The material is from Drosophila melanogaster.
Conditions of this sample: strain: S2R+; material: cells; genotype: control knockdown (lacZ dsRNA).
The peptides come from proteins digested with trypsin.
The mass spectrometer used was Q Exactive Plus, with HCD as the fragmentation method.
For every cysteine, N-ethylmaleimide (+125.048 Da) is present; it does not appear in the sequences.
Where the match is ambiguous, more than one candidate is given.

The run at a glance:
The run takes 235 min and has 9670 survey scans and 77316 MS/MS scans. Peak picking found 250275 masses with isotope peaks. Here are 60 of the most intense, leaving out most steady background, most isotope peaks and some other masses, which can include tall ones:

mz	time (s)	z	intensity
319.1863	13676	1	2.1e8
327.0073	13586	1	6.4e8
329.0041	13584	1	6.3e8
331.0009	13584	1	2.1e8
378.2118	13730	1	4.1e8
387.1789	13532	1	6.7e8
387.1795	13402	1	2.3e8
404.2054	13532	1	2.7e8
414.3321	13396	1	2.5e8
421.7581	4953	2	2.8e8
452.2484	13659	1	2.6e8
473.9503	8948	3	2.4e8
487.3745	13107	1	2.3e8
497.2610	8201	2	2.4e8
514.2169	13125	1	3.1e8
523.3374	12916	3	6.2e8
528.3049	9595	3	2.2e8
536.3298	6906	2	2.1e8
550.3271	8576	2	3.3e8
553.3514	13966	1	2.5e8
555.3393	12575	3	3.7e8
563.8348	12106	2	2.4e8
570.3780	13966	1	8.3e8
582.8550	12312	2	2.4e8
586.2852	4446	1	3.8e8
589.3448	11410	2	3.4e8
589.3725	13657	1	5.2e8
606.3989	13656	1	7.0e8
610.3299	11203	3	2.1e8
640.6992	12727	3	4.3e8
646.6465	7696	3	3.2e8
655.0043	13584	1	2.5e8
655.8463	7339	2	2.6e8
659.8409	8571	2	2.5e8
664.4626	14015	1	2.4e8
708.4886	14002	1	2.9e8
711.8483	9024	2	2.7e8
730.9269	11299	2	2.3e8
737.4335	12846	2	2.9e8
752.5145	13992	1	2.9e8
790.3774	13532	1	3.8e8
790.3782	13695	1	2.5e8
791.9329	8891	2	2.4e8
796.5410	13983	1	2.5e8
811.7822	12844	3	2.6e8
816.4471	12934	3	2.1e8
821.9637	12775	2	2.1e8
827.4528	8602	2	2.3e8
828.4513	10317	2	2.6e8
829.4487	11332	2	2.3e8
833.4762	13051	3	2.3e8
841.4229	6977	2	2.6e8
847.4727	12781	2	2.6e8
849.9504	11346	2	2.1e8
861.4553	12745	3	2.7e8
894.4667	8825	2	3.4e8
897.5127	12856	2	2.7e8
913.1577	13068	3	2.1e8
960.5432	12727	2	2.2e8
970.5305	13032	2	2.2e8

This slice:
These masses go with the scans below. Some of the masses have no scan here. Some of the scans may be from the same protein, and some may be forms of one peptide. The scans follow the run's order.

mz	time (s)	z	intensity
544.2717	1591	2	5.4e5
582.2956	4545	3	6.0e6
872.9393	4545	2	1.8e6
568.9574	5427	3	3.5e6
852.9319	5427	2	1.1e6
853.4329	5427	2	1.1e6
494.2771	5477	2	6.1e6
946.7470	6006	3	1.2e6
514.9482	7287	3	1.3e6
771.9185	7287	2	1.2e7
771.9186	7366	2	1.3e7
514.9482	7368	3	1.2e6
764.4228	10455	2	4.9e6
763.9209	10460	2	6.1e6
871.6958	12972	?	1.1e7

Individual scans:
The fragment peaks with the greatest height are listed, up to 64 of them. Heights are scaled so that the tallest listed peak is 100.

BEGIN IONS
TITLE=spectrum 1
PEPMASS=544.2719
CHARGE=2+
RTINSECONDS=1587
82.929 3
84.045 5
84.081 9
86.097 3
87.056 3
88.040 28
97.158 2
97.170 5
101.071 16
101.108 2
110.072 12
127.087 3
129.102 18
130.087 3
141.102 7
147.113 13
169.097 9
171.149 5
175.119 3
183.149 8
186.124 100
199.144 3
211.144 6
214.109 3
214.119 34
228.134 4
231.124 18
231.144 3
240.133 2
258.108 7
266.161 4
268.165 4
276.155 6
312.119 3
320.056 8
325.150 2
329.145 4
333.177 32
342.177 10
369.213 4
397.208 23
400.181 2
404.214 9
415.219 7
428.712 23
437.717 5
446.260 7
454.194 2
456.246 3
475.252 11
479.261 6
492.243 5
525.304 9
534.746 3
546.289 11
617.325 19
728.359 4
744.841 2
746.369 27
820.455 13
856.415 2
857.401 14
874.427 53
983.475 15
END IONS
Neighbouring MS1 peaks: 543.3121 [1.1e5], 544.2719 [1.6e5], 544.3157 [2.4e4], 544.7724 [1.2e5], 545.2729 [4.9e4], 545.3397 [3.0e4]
Proposed peptide: NVQEAAAAGEK (99%)
Assignments: a2 at 186.124, y9 at 874.427, b2 at 214.119, y3 at 333.177, y8 at 746.369, y9-H2O^2 at 428.712, y7 at 617.325, y1-H2O at 129.102, immonium Q at 101.071, y9-NH3 at 857.401, y1 at 147.113, y5 at 475.252, y6 at 546.289, b3 at 342.177, y4 at 404.214, immonium K-NH3 at 84.081, int(QE) at 258.108, y2 at 276.155, immonium E-H2O at 84.045, y9^2 at 437.717, y8-H2O at 728.359, int(VQ) at 228.134, int(QEA) at 329.145, a1 at 87.056, y1-NH3 at 130.087, y9-H2O at 856.415, int(QEAA) at 400.181, b4-NH3 at 454.194, b3-NH3 at 325.150, immonium K at 101.108

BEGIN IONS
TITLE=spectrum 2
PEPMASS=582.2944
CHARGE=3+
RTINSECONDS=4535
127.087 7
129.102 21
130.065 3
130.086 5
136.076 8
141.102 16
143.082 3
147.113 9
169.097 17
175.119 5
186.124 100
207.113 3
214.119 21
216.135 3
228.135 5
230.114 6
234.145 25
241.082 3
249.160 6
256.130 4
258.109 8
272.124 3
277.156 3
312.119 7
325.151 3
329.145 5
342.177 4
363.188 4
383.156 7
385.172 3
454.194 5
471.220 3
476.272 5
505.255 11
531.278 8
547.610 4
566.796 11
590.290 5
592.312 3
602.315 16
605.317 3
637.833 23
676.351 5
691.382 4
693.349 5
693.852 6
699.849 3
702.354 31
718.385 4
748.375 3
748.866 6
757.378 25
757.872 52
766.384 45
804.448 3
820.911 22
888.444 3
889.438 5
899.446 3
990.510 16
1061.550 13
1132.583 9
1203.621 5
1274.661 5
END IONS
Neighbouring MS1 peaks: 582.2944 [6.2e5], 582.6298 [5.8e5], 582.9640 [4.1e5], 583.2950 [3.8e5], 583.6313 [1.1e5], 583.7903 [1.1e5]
Relative to scan 1, this peptide measures about 657.33 Da heavier. The peaks in common include scan 1's b2, b3 and y1. Moved by the same mass: scan 1's y3 to 990.510 (y9 here), y4 to 1061.550 (y10 here), y5 to 1132.583 (y11 here), y6 to 1203.621 (y12 here), y7 to 1274.661 (y13 here).
Proposed peptide: NVQEAAAAGEKAELESK (99%)
Assignments: a2 at 186.124, y15-NH3^2 at 757.872, y15^2 at 766.384, y14^2 at 702.354, y2 at 234.145, y15-H2O^2 at 757.378, y13^2 at 637.833, b2 at 214.119, y1-H2O at 129.102, y9 at 990.510, y12^2 at 602.315, y10 at 1061.550, y11^2 at 566.796, y11 at 1132.583, y1 at 147.113, y10^2 at 531.278, int(QE) at 258.109, int(QE-CO) at 230.114, y14-H2O^2 isotope at 693.852, y14-H2O^2 at 693.349, y6 at 676.351, y12 at 1203.621, y4 at 476.272, int(QEA) at 329.145, y1-NH3 at 130.086, b4-NH3 at 454.194, y13 at 1274.661, int(VQ) at 228.135, b3 at 342.177, y3 at 363.188, y7 at 804.448, b3-NH3 at 325.151, y5 at 605.317, b4 at 471.220, int(EAA) at 272.124, y2-H2O at 216.135, int(AA) at 143.082

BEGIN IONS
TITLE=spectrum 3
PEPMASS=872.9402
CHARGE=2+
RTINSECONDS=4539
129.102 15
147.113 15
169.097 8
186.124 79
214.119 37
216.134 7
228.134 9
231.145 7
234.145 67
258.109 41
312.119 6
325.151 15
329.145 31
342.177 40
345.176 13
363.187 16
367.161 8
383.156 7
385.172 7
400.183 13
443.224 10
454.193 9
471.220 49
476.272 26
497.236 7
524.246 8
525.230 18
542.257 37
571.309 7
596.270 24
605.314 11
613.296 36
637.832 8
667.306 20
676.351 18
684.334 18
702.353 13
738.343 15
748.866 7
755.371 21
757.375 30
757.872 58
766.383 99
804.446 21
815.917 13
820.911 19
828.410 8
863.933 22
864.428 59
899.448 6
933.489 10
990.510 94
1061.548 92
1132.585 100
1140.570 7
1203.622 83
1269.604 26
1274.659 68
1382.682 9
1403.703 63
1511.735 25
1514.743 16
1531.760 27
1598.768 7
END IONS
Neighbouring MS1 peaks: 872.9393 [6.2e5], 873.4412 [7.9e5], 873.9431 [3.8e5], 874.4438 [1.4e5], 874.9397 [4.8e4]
The same neutral mass as scan 2, in a different charge state and at about the same time. Recurring here: that scan's y9, y10, y11, y12, y13, y13^2, y14^2 and y15^2.
Proposed peptide: NVQEAAAAGEKAELESK (99%)
Assignments: y11 at 1132.585, y15^2 at 766.383, y9 at 990.510, y10 at 1061.548, y12 at 1203.622, a2 at 186.124, y13 at 1274.659, y2 at 234.145, y14 at 1403.703, precursor-NH3^2 at 864.428, y15-NH3^2 at 757.872, b4 at 471.220, int(QE) at 258.109, b3 at 342.177, b2 at 214.119, b5 at 542.257, b6 at 613.296, int(QEA) at 329.145, y15-H2O^2 at 757.375, y15 at 1531.760, b13 at 1269.604, y4 at 476.272, b15 at 1511.735, b6-NH3 at 596.270, precursor-H2O^2 at 863.933, b8 at 755.371, y7 at 804.446, b7-NH3 at 667.306, b5-NH3 at 525.230, b7 at 684.334, y6 at 676.351, y15-NH3 at 1514.743, y3 at 363.187, y1 at 147.113, b8-NH3 at 738.343, y1-H2O at 129.102, b3-NH3 at 325.151, int(QEAA) at 400.183, y3-H2O at 345.176, y16^2 at 815.917, y14^2 at 702.353, y5 at 605.314, a4 at 443.224, y8 at 933.489, b4-NH3 at 454.193, b14 at 1382.682, int(VQ) at 228.134, b5-H2O at 524.246, y13^2 at 637.832, b12 at 1140.570, y2-H2O at 216.134, b16 at 1598.768

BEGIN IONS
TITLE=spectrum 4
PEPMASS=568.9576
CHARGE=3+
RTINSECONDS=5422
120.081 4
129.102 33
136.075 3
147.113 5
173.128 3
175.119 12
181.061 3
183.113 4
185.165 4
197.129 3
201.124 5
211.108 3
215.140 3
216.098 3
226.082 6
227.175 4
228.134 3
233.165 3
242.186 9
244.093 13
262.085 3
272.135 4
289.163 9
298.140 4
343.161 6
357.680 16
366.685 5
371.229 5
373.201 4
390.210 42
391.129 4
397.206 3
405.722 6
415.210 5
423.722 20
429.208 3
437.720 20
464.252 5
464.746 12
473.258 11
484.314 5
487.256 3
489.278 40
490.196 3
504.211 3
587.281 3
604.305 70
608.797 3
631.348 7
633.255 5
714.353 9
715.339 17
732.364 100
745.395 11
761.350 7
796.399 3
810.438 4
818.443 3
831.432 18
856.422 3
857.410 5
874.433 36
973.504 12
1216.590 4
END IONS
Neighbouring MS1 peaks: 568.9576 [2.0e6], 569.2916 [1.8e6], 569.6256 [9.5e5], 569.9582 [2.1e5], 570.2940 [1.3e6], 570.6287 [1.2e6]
Proposed peptide: LKEIM[+15.9949]NEVQDVTNR (99%)
Assignments: y6 at 732.364, y5 at 604.305, y3 at 390.210, y4 at 489.278, b7 at 874.433, b7^2 at 437.720, y7 at 831.432, y6-NH3 at 715.339, y6-H2O^2 at 357.680, int(NE) at 244.093, b8 at 973.504, y1 at 175.119, b6 at 745.395, y6-H2O at 714.353, b2 at 242.186, y2 at 289.163, b5 at 631.348, int(NE-H2O) at 226.082, int(NEV) at 343.161, b7-NH3 at 857.410, b4 at 484.314, int(VT) at 201.124, b3 at 371.229, y6^2 at 366.685, b7-CH4SO at 810.438, b10 at 1216.590, int(M[+15.9949]NE) at 391.129, int(VT-H2O) at 183.113, y2-NH3 at 272.135, b6^2 at 373.201, y13^2 at 796.399, b7-NH3^2 at 429.208, int(TN) at 216.098, int(M[+15.9949]NEV) at 490.196, int(M[+15.9949]N) at 262.085, int(EIM[+15.9949]N) at 504.211, b8^2 at 487.256, b10^2 at 608.797, y5-NH3 at 587.281, int(VT-CO) at 173.128, b7-H2O at 856.422, int(VQ) at 228.134

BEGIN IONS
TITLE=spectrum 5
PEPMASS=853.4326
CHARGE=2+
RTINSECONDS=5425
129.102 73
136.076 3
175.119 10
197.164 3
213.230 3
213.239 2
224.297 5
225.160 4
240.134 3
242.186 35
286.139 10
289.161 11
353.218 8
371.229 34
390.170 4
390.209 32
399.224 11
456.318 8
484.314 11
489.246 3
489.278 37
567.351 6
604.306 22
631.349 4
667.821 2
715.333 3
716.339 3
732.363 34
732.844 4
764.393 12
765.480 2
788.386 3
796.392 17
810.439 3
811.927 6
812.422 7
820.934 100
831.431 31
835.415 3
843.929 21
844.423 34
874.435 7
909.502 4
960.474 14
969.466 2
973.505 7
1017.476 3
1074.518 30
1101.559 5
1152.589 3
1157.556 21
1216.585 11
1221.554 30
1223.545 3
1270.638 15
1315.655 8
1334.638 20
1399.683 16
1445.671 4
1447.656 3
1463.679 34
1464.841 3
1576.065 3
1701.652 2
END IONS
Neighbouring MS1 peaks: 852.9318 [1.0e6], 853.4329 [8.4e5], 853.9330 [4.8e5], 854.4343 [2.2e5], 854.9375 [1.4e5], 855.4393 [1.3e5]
Proposed peptide: LKEIM[+15.9949]NEVQDVTNR picked at isotope +1 (99%)
Assignments: precursor-CH4SO^2 at 820.934, y4 at 489.278, b2 at 242.186, y12 at 1463.679, b3 at 371.229, precursor-NH3^2 at 844.423, y6 at 732.363, y3 at 390.209, y7 at 831.431, y10 at 1221.554, y9 at 1074.518, y5 at 604.306, y10-CH4SO at 1157.556, precursor-H2O^2 at 843.929, y11 at 1334.638, y13^2 at 796.392, b12-NH3 at 1399.683, y11-CH4SO at 1270.638, y8 at 960.474, y13-CH4SO^2 at 764.393, y2 at 289.161, b4 at 484.314, b10 at 1216.585, y1 at 175.119, b11 at 1315.655, b3-H2O at 353.218, a4 at 456.318, b7 at 874.435, b8 at 973.505, b5-CH4SO at 567.351, b9 at 1101.559, b5 at 631.349, b2-NH3 at 225.160, y12-H2O at 1445.671, int(EIM[+15.9949]) at 390.170, b8-CH4SO at 909.502, y6-NH3 isotope at 716.339, y6-NH3 at 715.333, b7-CH4SO at 810.439, b10-CH4SO at 1152.589, y11^2 at 667.821

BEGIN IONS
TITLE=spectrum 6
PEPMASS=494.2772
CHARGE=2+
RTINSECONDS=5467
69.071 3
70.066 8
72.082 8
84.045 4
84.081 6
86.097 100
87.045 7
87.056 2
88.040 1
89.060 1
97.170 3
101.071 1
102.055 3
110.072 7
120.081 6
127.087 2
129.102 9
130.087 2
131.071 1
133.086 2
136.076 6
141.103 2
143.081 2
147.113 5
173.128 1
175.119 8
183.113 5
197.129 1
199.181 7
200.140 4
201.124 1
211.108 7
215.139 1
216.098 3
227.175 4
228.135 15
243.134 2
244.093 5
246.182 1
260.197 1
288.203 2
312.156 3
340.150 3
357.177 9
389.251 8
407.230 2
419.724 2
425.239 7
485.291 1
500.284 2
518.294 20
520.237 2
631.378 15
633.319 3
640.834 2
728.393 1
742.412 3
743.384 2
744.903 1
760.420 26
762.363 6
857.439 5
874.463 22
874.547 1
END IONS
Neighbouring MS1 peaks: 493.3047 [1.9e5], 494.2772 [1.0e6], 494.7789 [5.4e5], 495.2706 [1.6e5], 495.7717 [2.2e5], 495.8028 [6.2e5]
Proposed peptide: INELETLR (99%)
Assignments: immonium L/I at 86.097, y6 at 760.420, y7 at 874.463, y4 at 518.294, y5 at 631.378, b2 at 228.135, b3 at 357.177, y3 at 389.251, y1 at 175.119, b2-NH3 at 211.108, int(NE) at 244.093, y7-NH3 at 857.439, a2 at 200.140, immonium E-H2O at 84.045, b3-NH3 at 340.150, immonium E at 102.055, y6-H2O at 742.412, int(NE-CO) at 216.098, y2 at 288.203, y4-H2O at 500.284, immonium N at 87.056, int(EL) at 243.134, int(TL) at 215.139, int(TL-H2O) at 197.129

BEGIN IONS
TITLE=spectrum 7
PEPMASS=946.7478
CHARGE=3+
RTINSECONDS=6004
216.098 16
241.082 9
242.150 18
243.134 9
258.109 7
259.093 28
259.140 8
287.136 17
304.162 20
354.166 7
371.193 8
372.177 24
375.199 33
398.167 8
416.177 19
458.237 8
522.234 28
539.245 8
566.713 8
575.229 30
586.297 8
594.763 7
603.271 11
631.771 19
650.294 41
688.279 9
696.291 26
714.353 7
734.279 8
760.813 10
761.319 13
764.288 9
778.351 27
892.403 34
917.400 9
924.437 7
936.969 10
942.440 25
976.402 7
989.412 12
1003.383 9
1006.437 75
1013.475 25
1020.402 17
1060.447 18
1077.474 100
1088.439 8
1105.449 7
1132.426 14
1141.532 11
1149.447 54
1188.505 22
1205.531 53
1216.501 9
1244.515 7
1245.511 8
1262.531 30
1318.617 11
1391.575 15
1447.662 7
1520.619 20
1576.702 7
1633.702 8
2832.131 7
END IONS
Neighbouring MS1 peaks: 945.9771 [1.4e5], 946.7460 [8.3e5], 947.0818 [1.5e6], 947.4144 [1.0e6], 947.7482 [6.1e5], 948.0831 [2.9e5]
Proposed peptide: SAGAESNM[+15.9949]QQEIEELQANNQQM[+15.9949]AER (99%)
Assignments: y9 at 1077.474, y8 at 1006.437, b11 at 1149.447, y10 at 1205.531, y5 at 650.294, y7 at 892.403, y3 at 375.199, b12 at 1262.531, y4 at 522.234, int(EE) at 259.093, y6 at 778.351, y9-CH4SO at 1013.475, y8-CH4SO at 942.440, int(EIE) at 372.177, y10-NH3 at 1188.505, b14 at 1520.619, y2 at 304.162, b5 at 416.177, y9-NH3 at 1060.447, int(LQ) at 242.150, b4 at 287.136, b10 at 1020.402, b3 at 216.098, b13 at 1391.575, b11-NH3 at 1132.426, y6-NH3 at 761.319, y8-NH3 at 989.412, y10-CH4SO at 1141.532, y10^2 at 603.271, y11 at 1318.617, int(EI) at 243.134, b10-NH3 at 1003.383, b8 at 764.288, int(EE-H2O) at 241.082, b5-H2O at 398.167, b15 at 1633.702, y4-CH4SO at 458.237, b12-NH3 at 1245.511, a4 at 259.140, y5-CH4SO at 586.297, int(QEI) at 371.193, y9^2 at 539.245, y13 at 1576.702, y6-CH4SO at 714.353, int(QE) at 258.109, int(EIE-H2O) at 354.166, y12 at 1447.662, y10-NH3^2 at 594.763, b12-H2O at 1244.515

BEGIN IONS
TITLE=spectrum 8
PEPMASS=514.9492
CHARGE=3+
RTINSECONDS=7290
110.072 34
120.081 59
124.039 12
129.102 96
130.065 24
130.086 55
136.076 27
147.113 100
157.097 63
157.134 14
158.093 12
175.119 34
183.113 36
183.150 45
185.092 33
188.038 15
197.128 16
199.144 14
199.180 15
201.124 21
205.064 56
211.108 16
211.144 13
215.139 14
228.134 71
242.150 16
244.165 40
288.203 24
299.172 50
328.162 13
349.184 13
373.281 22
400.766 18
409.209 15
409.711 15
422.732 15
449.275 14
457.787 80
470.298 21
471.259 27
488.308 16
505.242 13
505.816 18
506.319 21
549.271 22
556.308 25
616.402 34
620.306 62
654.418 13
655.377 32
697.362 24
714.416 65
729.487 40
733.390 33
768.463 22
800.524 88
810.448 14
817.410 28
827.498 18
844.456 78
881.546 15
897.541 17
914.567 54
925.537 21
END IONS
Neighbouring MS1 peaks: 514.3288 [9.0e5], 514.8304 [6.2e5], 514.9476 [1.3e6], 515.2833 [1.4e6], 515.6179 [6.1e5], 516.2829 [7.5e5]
Proposed peptide: AGIQAQQLLASM[+15.9949]APK (99%)
Assignments: y1 at 147.113, y1-H2O at 129.102, y6 at 620.306, y1-NH3 at 130.086, y2 at 244.165, y7 at 733.390, y6-CH4SO at 556.308, b7 at 697.362, y5 at 549.271, b3 at 242.150, b8 at 810.448
Likely co-fragmented peptide: INALKDLLK (2+), giving b2 at 228.134, b3 at 299.172, y3 at 373.281, y4 at 488.308, y5 at 616.402, b6 at 655.377, y6 at 729.487, b7 at 768.463, y7 at 800.524, b8 at 881.546, y8 at 914.567

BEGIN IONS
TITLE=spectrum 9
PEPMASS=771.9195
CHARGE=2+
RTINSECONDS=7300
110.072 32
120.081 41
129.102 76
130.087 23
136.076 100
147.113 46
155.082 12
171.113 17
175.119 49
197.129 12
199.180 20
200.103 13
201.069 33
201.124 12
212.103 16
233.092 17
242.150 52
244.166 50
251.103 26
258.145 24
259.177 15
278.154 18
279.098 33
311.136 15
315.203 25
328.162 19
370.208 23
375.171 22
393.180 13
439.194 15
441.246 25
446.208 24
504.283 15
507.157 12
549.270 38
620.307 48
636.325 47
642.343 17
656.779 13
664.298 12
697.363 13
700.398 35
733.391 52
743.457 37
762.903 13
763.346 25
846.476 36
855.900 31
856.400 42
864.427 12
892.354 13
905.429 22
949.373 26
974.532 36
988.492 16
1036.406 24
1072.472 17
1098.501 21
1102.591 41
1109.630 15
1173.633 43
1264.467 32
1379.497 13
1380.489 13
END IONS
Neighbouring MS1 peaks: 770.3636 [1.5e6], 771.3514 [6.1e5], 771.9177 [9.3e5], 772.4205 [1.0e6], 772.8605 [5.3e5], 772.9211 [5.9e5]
The same neutral mass as scan 8, at another charge and at about the same time. The peaks in common include scan 8's b3, b7, y1, y2, y5, y6 and y7.
Proposed peptide: AGIQAQQLLASM[+15.9949]APK (99%)
Assignments: y1-H2O at 129.102, b3 at 242.150, y7 at 733.391, y2 at 244.166, y6 at 620.307, y1 at 147.113, y11 at 1173.633, y10 at 1102.591, y5 at 549.270, y8 at 846.476, y9 at 974.532, b5 at 441.246, y3 at 315.203, b4 at 370.208, y1-NH3 at 130.087, int(QAQ) at 328.162, y12-H2O^2 at 642.343, y11-CH4SO at 1109.630, b7 at 697.363
Likely co-fragmented peptide: YDCSGCGDVDMK (2+), giving y2 at 278.154, b2 at 279.098, y3 at 393.180, b3 at 507.157, y6 at 664.298, y7 at 892.354, y8 at 949.373, y9 at 1036.406, y10 at 1264.467, y11 at 1379.497

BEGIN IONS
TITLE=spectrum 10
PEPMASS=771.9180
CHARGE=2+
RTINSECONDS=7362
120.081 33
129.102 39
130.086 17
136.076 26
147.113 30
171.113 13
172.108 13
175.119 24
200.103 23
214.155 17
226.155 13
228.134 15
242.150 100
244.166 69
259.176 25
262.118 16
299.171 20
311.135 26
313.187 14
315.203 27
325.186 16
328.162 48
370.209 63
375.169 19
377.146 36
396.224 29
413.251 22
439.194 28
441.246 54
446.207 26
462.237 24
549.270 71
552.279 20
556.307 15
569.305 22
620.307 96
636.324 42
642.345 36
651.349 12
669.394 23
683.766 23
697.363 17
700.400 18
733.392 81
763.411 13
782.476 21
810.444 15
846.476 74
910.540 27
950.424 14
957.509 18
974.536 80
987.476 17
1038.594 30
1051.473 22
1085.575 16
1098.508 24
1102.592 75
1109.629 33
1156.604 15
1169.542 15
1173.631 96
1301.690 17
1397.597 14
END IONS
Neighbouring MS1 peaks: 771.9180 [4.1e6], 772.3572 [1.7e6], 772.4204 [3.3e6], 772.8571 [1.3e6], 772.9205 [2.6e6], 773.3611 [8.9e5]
Same precursor as scan 9. Recurring here: that scan's y3, y5, y6, y7, y8, y9, y10 and y11.
Proposed peptide: AGIQAQQLLASM[+15.9949]APK (99%)
Assignments: b3 at 242.150, y11 at 1173.631, y6 at 620.307, y7 at 733.392, y9 at 974.536, y10 at 1102.592, y8 at 846.476, y5 at 549.270, y2 at 244.166, b4 at 370.209, b5 at 441.246, int(QAQ) at 328.162, y1-H2O at 129.102, y12-H2O^2 at 642.345, y11-CH4SO at 1109.629, y1 at 147.113, y10-CH4SO at 1038.594, y3 at 315.203, y9-CH4SO at 910.540, y4 at 462.237, int(QA) at 200.103, y7-CH4SO at 669.394, b6 at 569.305, a5 at 413.251, y8-CH4SO at 782.476, b6-NH3 at 552.279, int(GIQ) at 299.171, y9-NH3 at 957.509, a3 at 214.155, b7 at 697.363, y12 at 1301.690, y1-NH3 at 130.086, y10-NH3 at 1085.575, b8 at 810.444, y11-NH3 at 1156.604, y6-CH4SO at 556.307, int(IQA) at 313.187, y2-H2O at 226.155, int(GI) at 171.113, precursor-NH3^2 at 763.411, int(QA-CO) at 172.108, y12^2 at 651.349

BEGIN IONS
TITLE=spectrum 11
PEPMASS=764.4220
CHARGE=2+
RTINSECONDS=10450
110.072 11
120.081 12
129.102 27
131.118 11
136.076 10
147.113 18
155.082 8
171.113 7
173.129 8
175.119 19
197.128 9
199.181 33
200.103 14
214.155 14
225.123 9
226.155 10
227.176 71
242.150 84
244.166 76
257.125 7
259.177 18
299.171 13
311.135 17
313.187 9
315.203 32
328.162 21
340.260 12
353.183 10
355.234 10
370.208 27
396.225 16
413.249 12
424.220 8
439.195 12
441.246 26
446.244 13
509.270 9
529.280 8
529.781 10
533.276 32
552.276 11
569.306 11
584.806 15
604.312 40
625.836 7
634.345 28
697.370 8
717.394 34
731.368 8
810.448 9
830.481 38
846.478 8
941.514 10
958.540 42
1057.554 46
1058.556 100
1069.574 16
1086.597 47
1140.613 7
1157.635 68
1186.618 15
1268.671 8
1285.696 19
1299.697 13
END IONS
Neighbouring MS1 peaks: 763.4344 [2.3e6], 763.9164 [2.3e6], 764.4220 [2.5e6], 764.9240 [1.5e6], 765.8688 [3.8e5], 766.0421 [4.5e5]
Proposed peptide: AGIQAQQLLASMAPK picked at isotope +1 (99%)
Assignments: b3 at 242.150, y2 at 244.166, int(LL) at 227.176, y11 at 1157.635, y10 at 1086.597, y9 at 958.540, y6 at 604.312, y8 at 830.481, y7 at 717.394, int(LL-CO) at 199.181, y5 at 533.276, y3 at 315.203, y12-H2O^2 at 634.345, b4 at 370.208, y1-H2O at 129.102, b5 at 441.246, int(QAQ) at 328.162, y12 at 1285.696, y1 at 147.113, y10-NH3 at 1069.574, int(QA) at 200.103, a3 at 214.155, int(GIQ) at 299.171, y4 at 446.244, a5 at 413.249, b6-NH3 at 552.276, b6 at 569.306, int(QLL) at 355.234, b4-NH3 at 353.183, y9-NH3 at 941.514, y2-H2O at 226.155, int(IQA) at 313.187, b8 at 810.448, b5-NH3 at 424.220, y12-NH3 at 1268.671, b7 at 697.370, int(GI) at 171.113, y11-NH3 at 1140.613, int(QQ) at 257.125

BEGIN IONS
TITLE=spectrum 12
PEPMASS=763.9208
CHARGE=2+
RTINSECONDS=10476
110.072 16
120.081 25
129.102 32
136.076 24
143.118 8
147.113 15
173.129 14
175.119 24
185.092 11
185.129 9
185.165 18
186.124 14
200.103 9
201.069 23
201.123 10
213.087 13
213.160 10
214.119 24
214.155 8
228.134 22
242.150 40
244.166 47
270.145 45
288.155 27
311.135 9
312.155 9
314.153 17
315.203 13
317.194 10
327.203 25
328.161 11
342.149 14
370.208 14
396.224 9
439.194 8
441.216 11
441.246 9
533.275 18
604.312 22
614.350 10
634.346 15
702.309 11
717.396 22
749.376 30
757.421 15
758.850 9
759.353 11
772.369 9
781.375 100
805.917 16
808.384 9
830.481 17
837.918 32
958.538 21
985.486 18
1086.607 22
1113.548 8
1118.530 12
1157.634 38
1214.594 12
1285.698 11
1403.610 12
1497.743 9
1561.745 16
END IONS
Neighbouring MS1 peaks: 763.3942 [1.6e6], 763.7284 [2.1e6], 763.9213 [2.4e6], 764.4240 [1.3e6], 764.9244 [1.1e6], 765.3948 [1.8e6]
Compared with scan 10, the neutral mass is about 15.99 Da lighter. Shared peaks include that scan's b3, b4, b5, y1, y2 and y3. Shifted by that mass: scan 10's y5 to 533.275, y6 to 604.312, y7 to 717.396, y8 to 830.481, y9 to 958.538.
Proposed peptide: AGIQAQQLLASMAPK (99%)
Assignments: y2 at 244.166, b3 at 242.150, y11 at 1157.634, y1-H2O at 129.102, y6 at 604.312, y10 at 1086.607, y7 at 717.396, y9 at 958.538, y5 at 533.275, y8 at 830.481, y12-H2O^2 at 634.346, y1 at 147.113, b4 at 370.208, y3 at 315.203, int(QAQ) at 328.161, y12 at 1285.698, b5 at 441.246, a3 at 214.155

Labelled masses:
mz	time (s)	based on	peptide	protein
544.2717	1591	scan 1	NVQEAAAAGEK	Golgin245
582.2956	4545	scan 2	NVQEAAAAGEKAELESK	Golgin245
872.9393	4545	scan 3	NVQEAAAAGEKAELESK	Golgin245
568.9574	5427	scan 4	LKEIM[+15.9949]NEVQDVTNR	Golgin245
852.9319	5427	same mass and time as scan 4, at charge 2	LKEIM[+15.9949]NEVQDVTNR	Golgin245
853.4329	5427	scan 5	LKEIM[+15.9949]NEVQDVTNR picked at isotope +1	Golgin245
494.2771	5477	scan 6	INELETLR	Golgin245
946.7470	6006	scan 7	SAGAESNM[+15.9949]QQEIEELQANNQQM[+15.9949]AER	Golgin245
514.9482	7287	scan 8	AGIQAQQLLASM[+15.9949]APK	Golgin245
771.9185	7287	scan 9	AGIQAQQLLASM[+15.9949]APK	Golgin245
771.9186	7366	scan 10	AGIQAQQLLASM[+15.9949]APK	Golgin245
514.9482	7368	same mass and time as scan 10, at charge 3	AGIQAQQLLASM[+15.9949]APK	Golgin245
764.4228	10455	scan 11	AGIQAQQLLASMAPK picked at isotope +1	Golgin245
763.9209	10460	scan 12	AGIQAQQLLASMAPK	Golgin245
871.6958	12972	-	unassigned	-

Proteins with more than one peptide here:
- Scans 1, 2, 3, 4, 5, 6, 7, 8, 9, 10, 11 and 12: 6 peptides of SD05887p (Golgin245, Q8T8Q5). These scans cover residues 1307-1385 of its 1489 residues.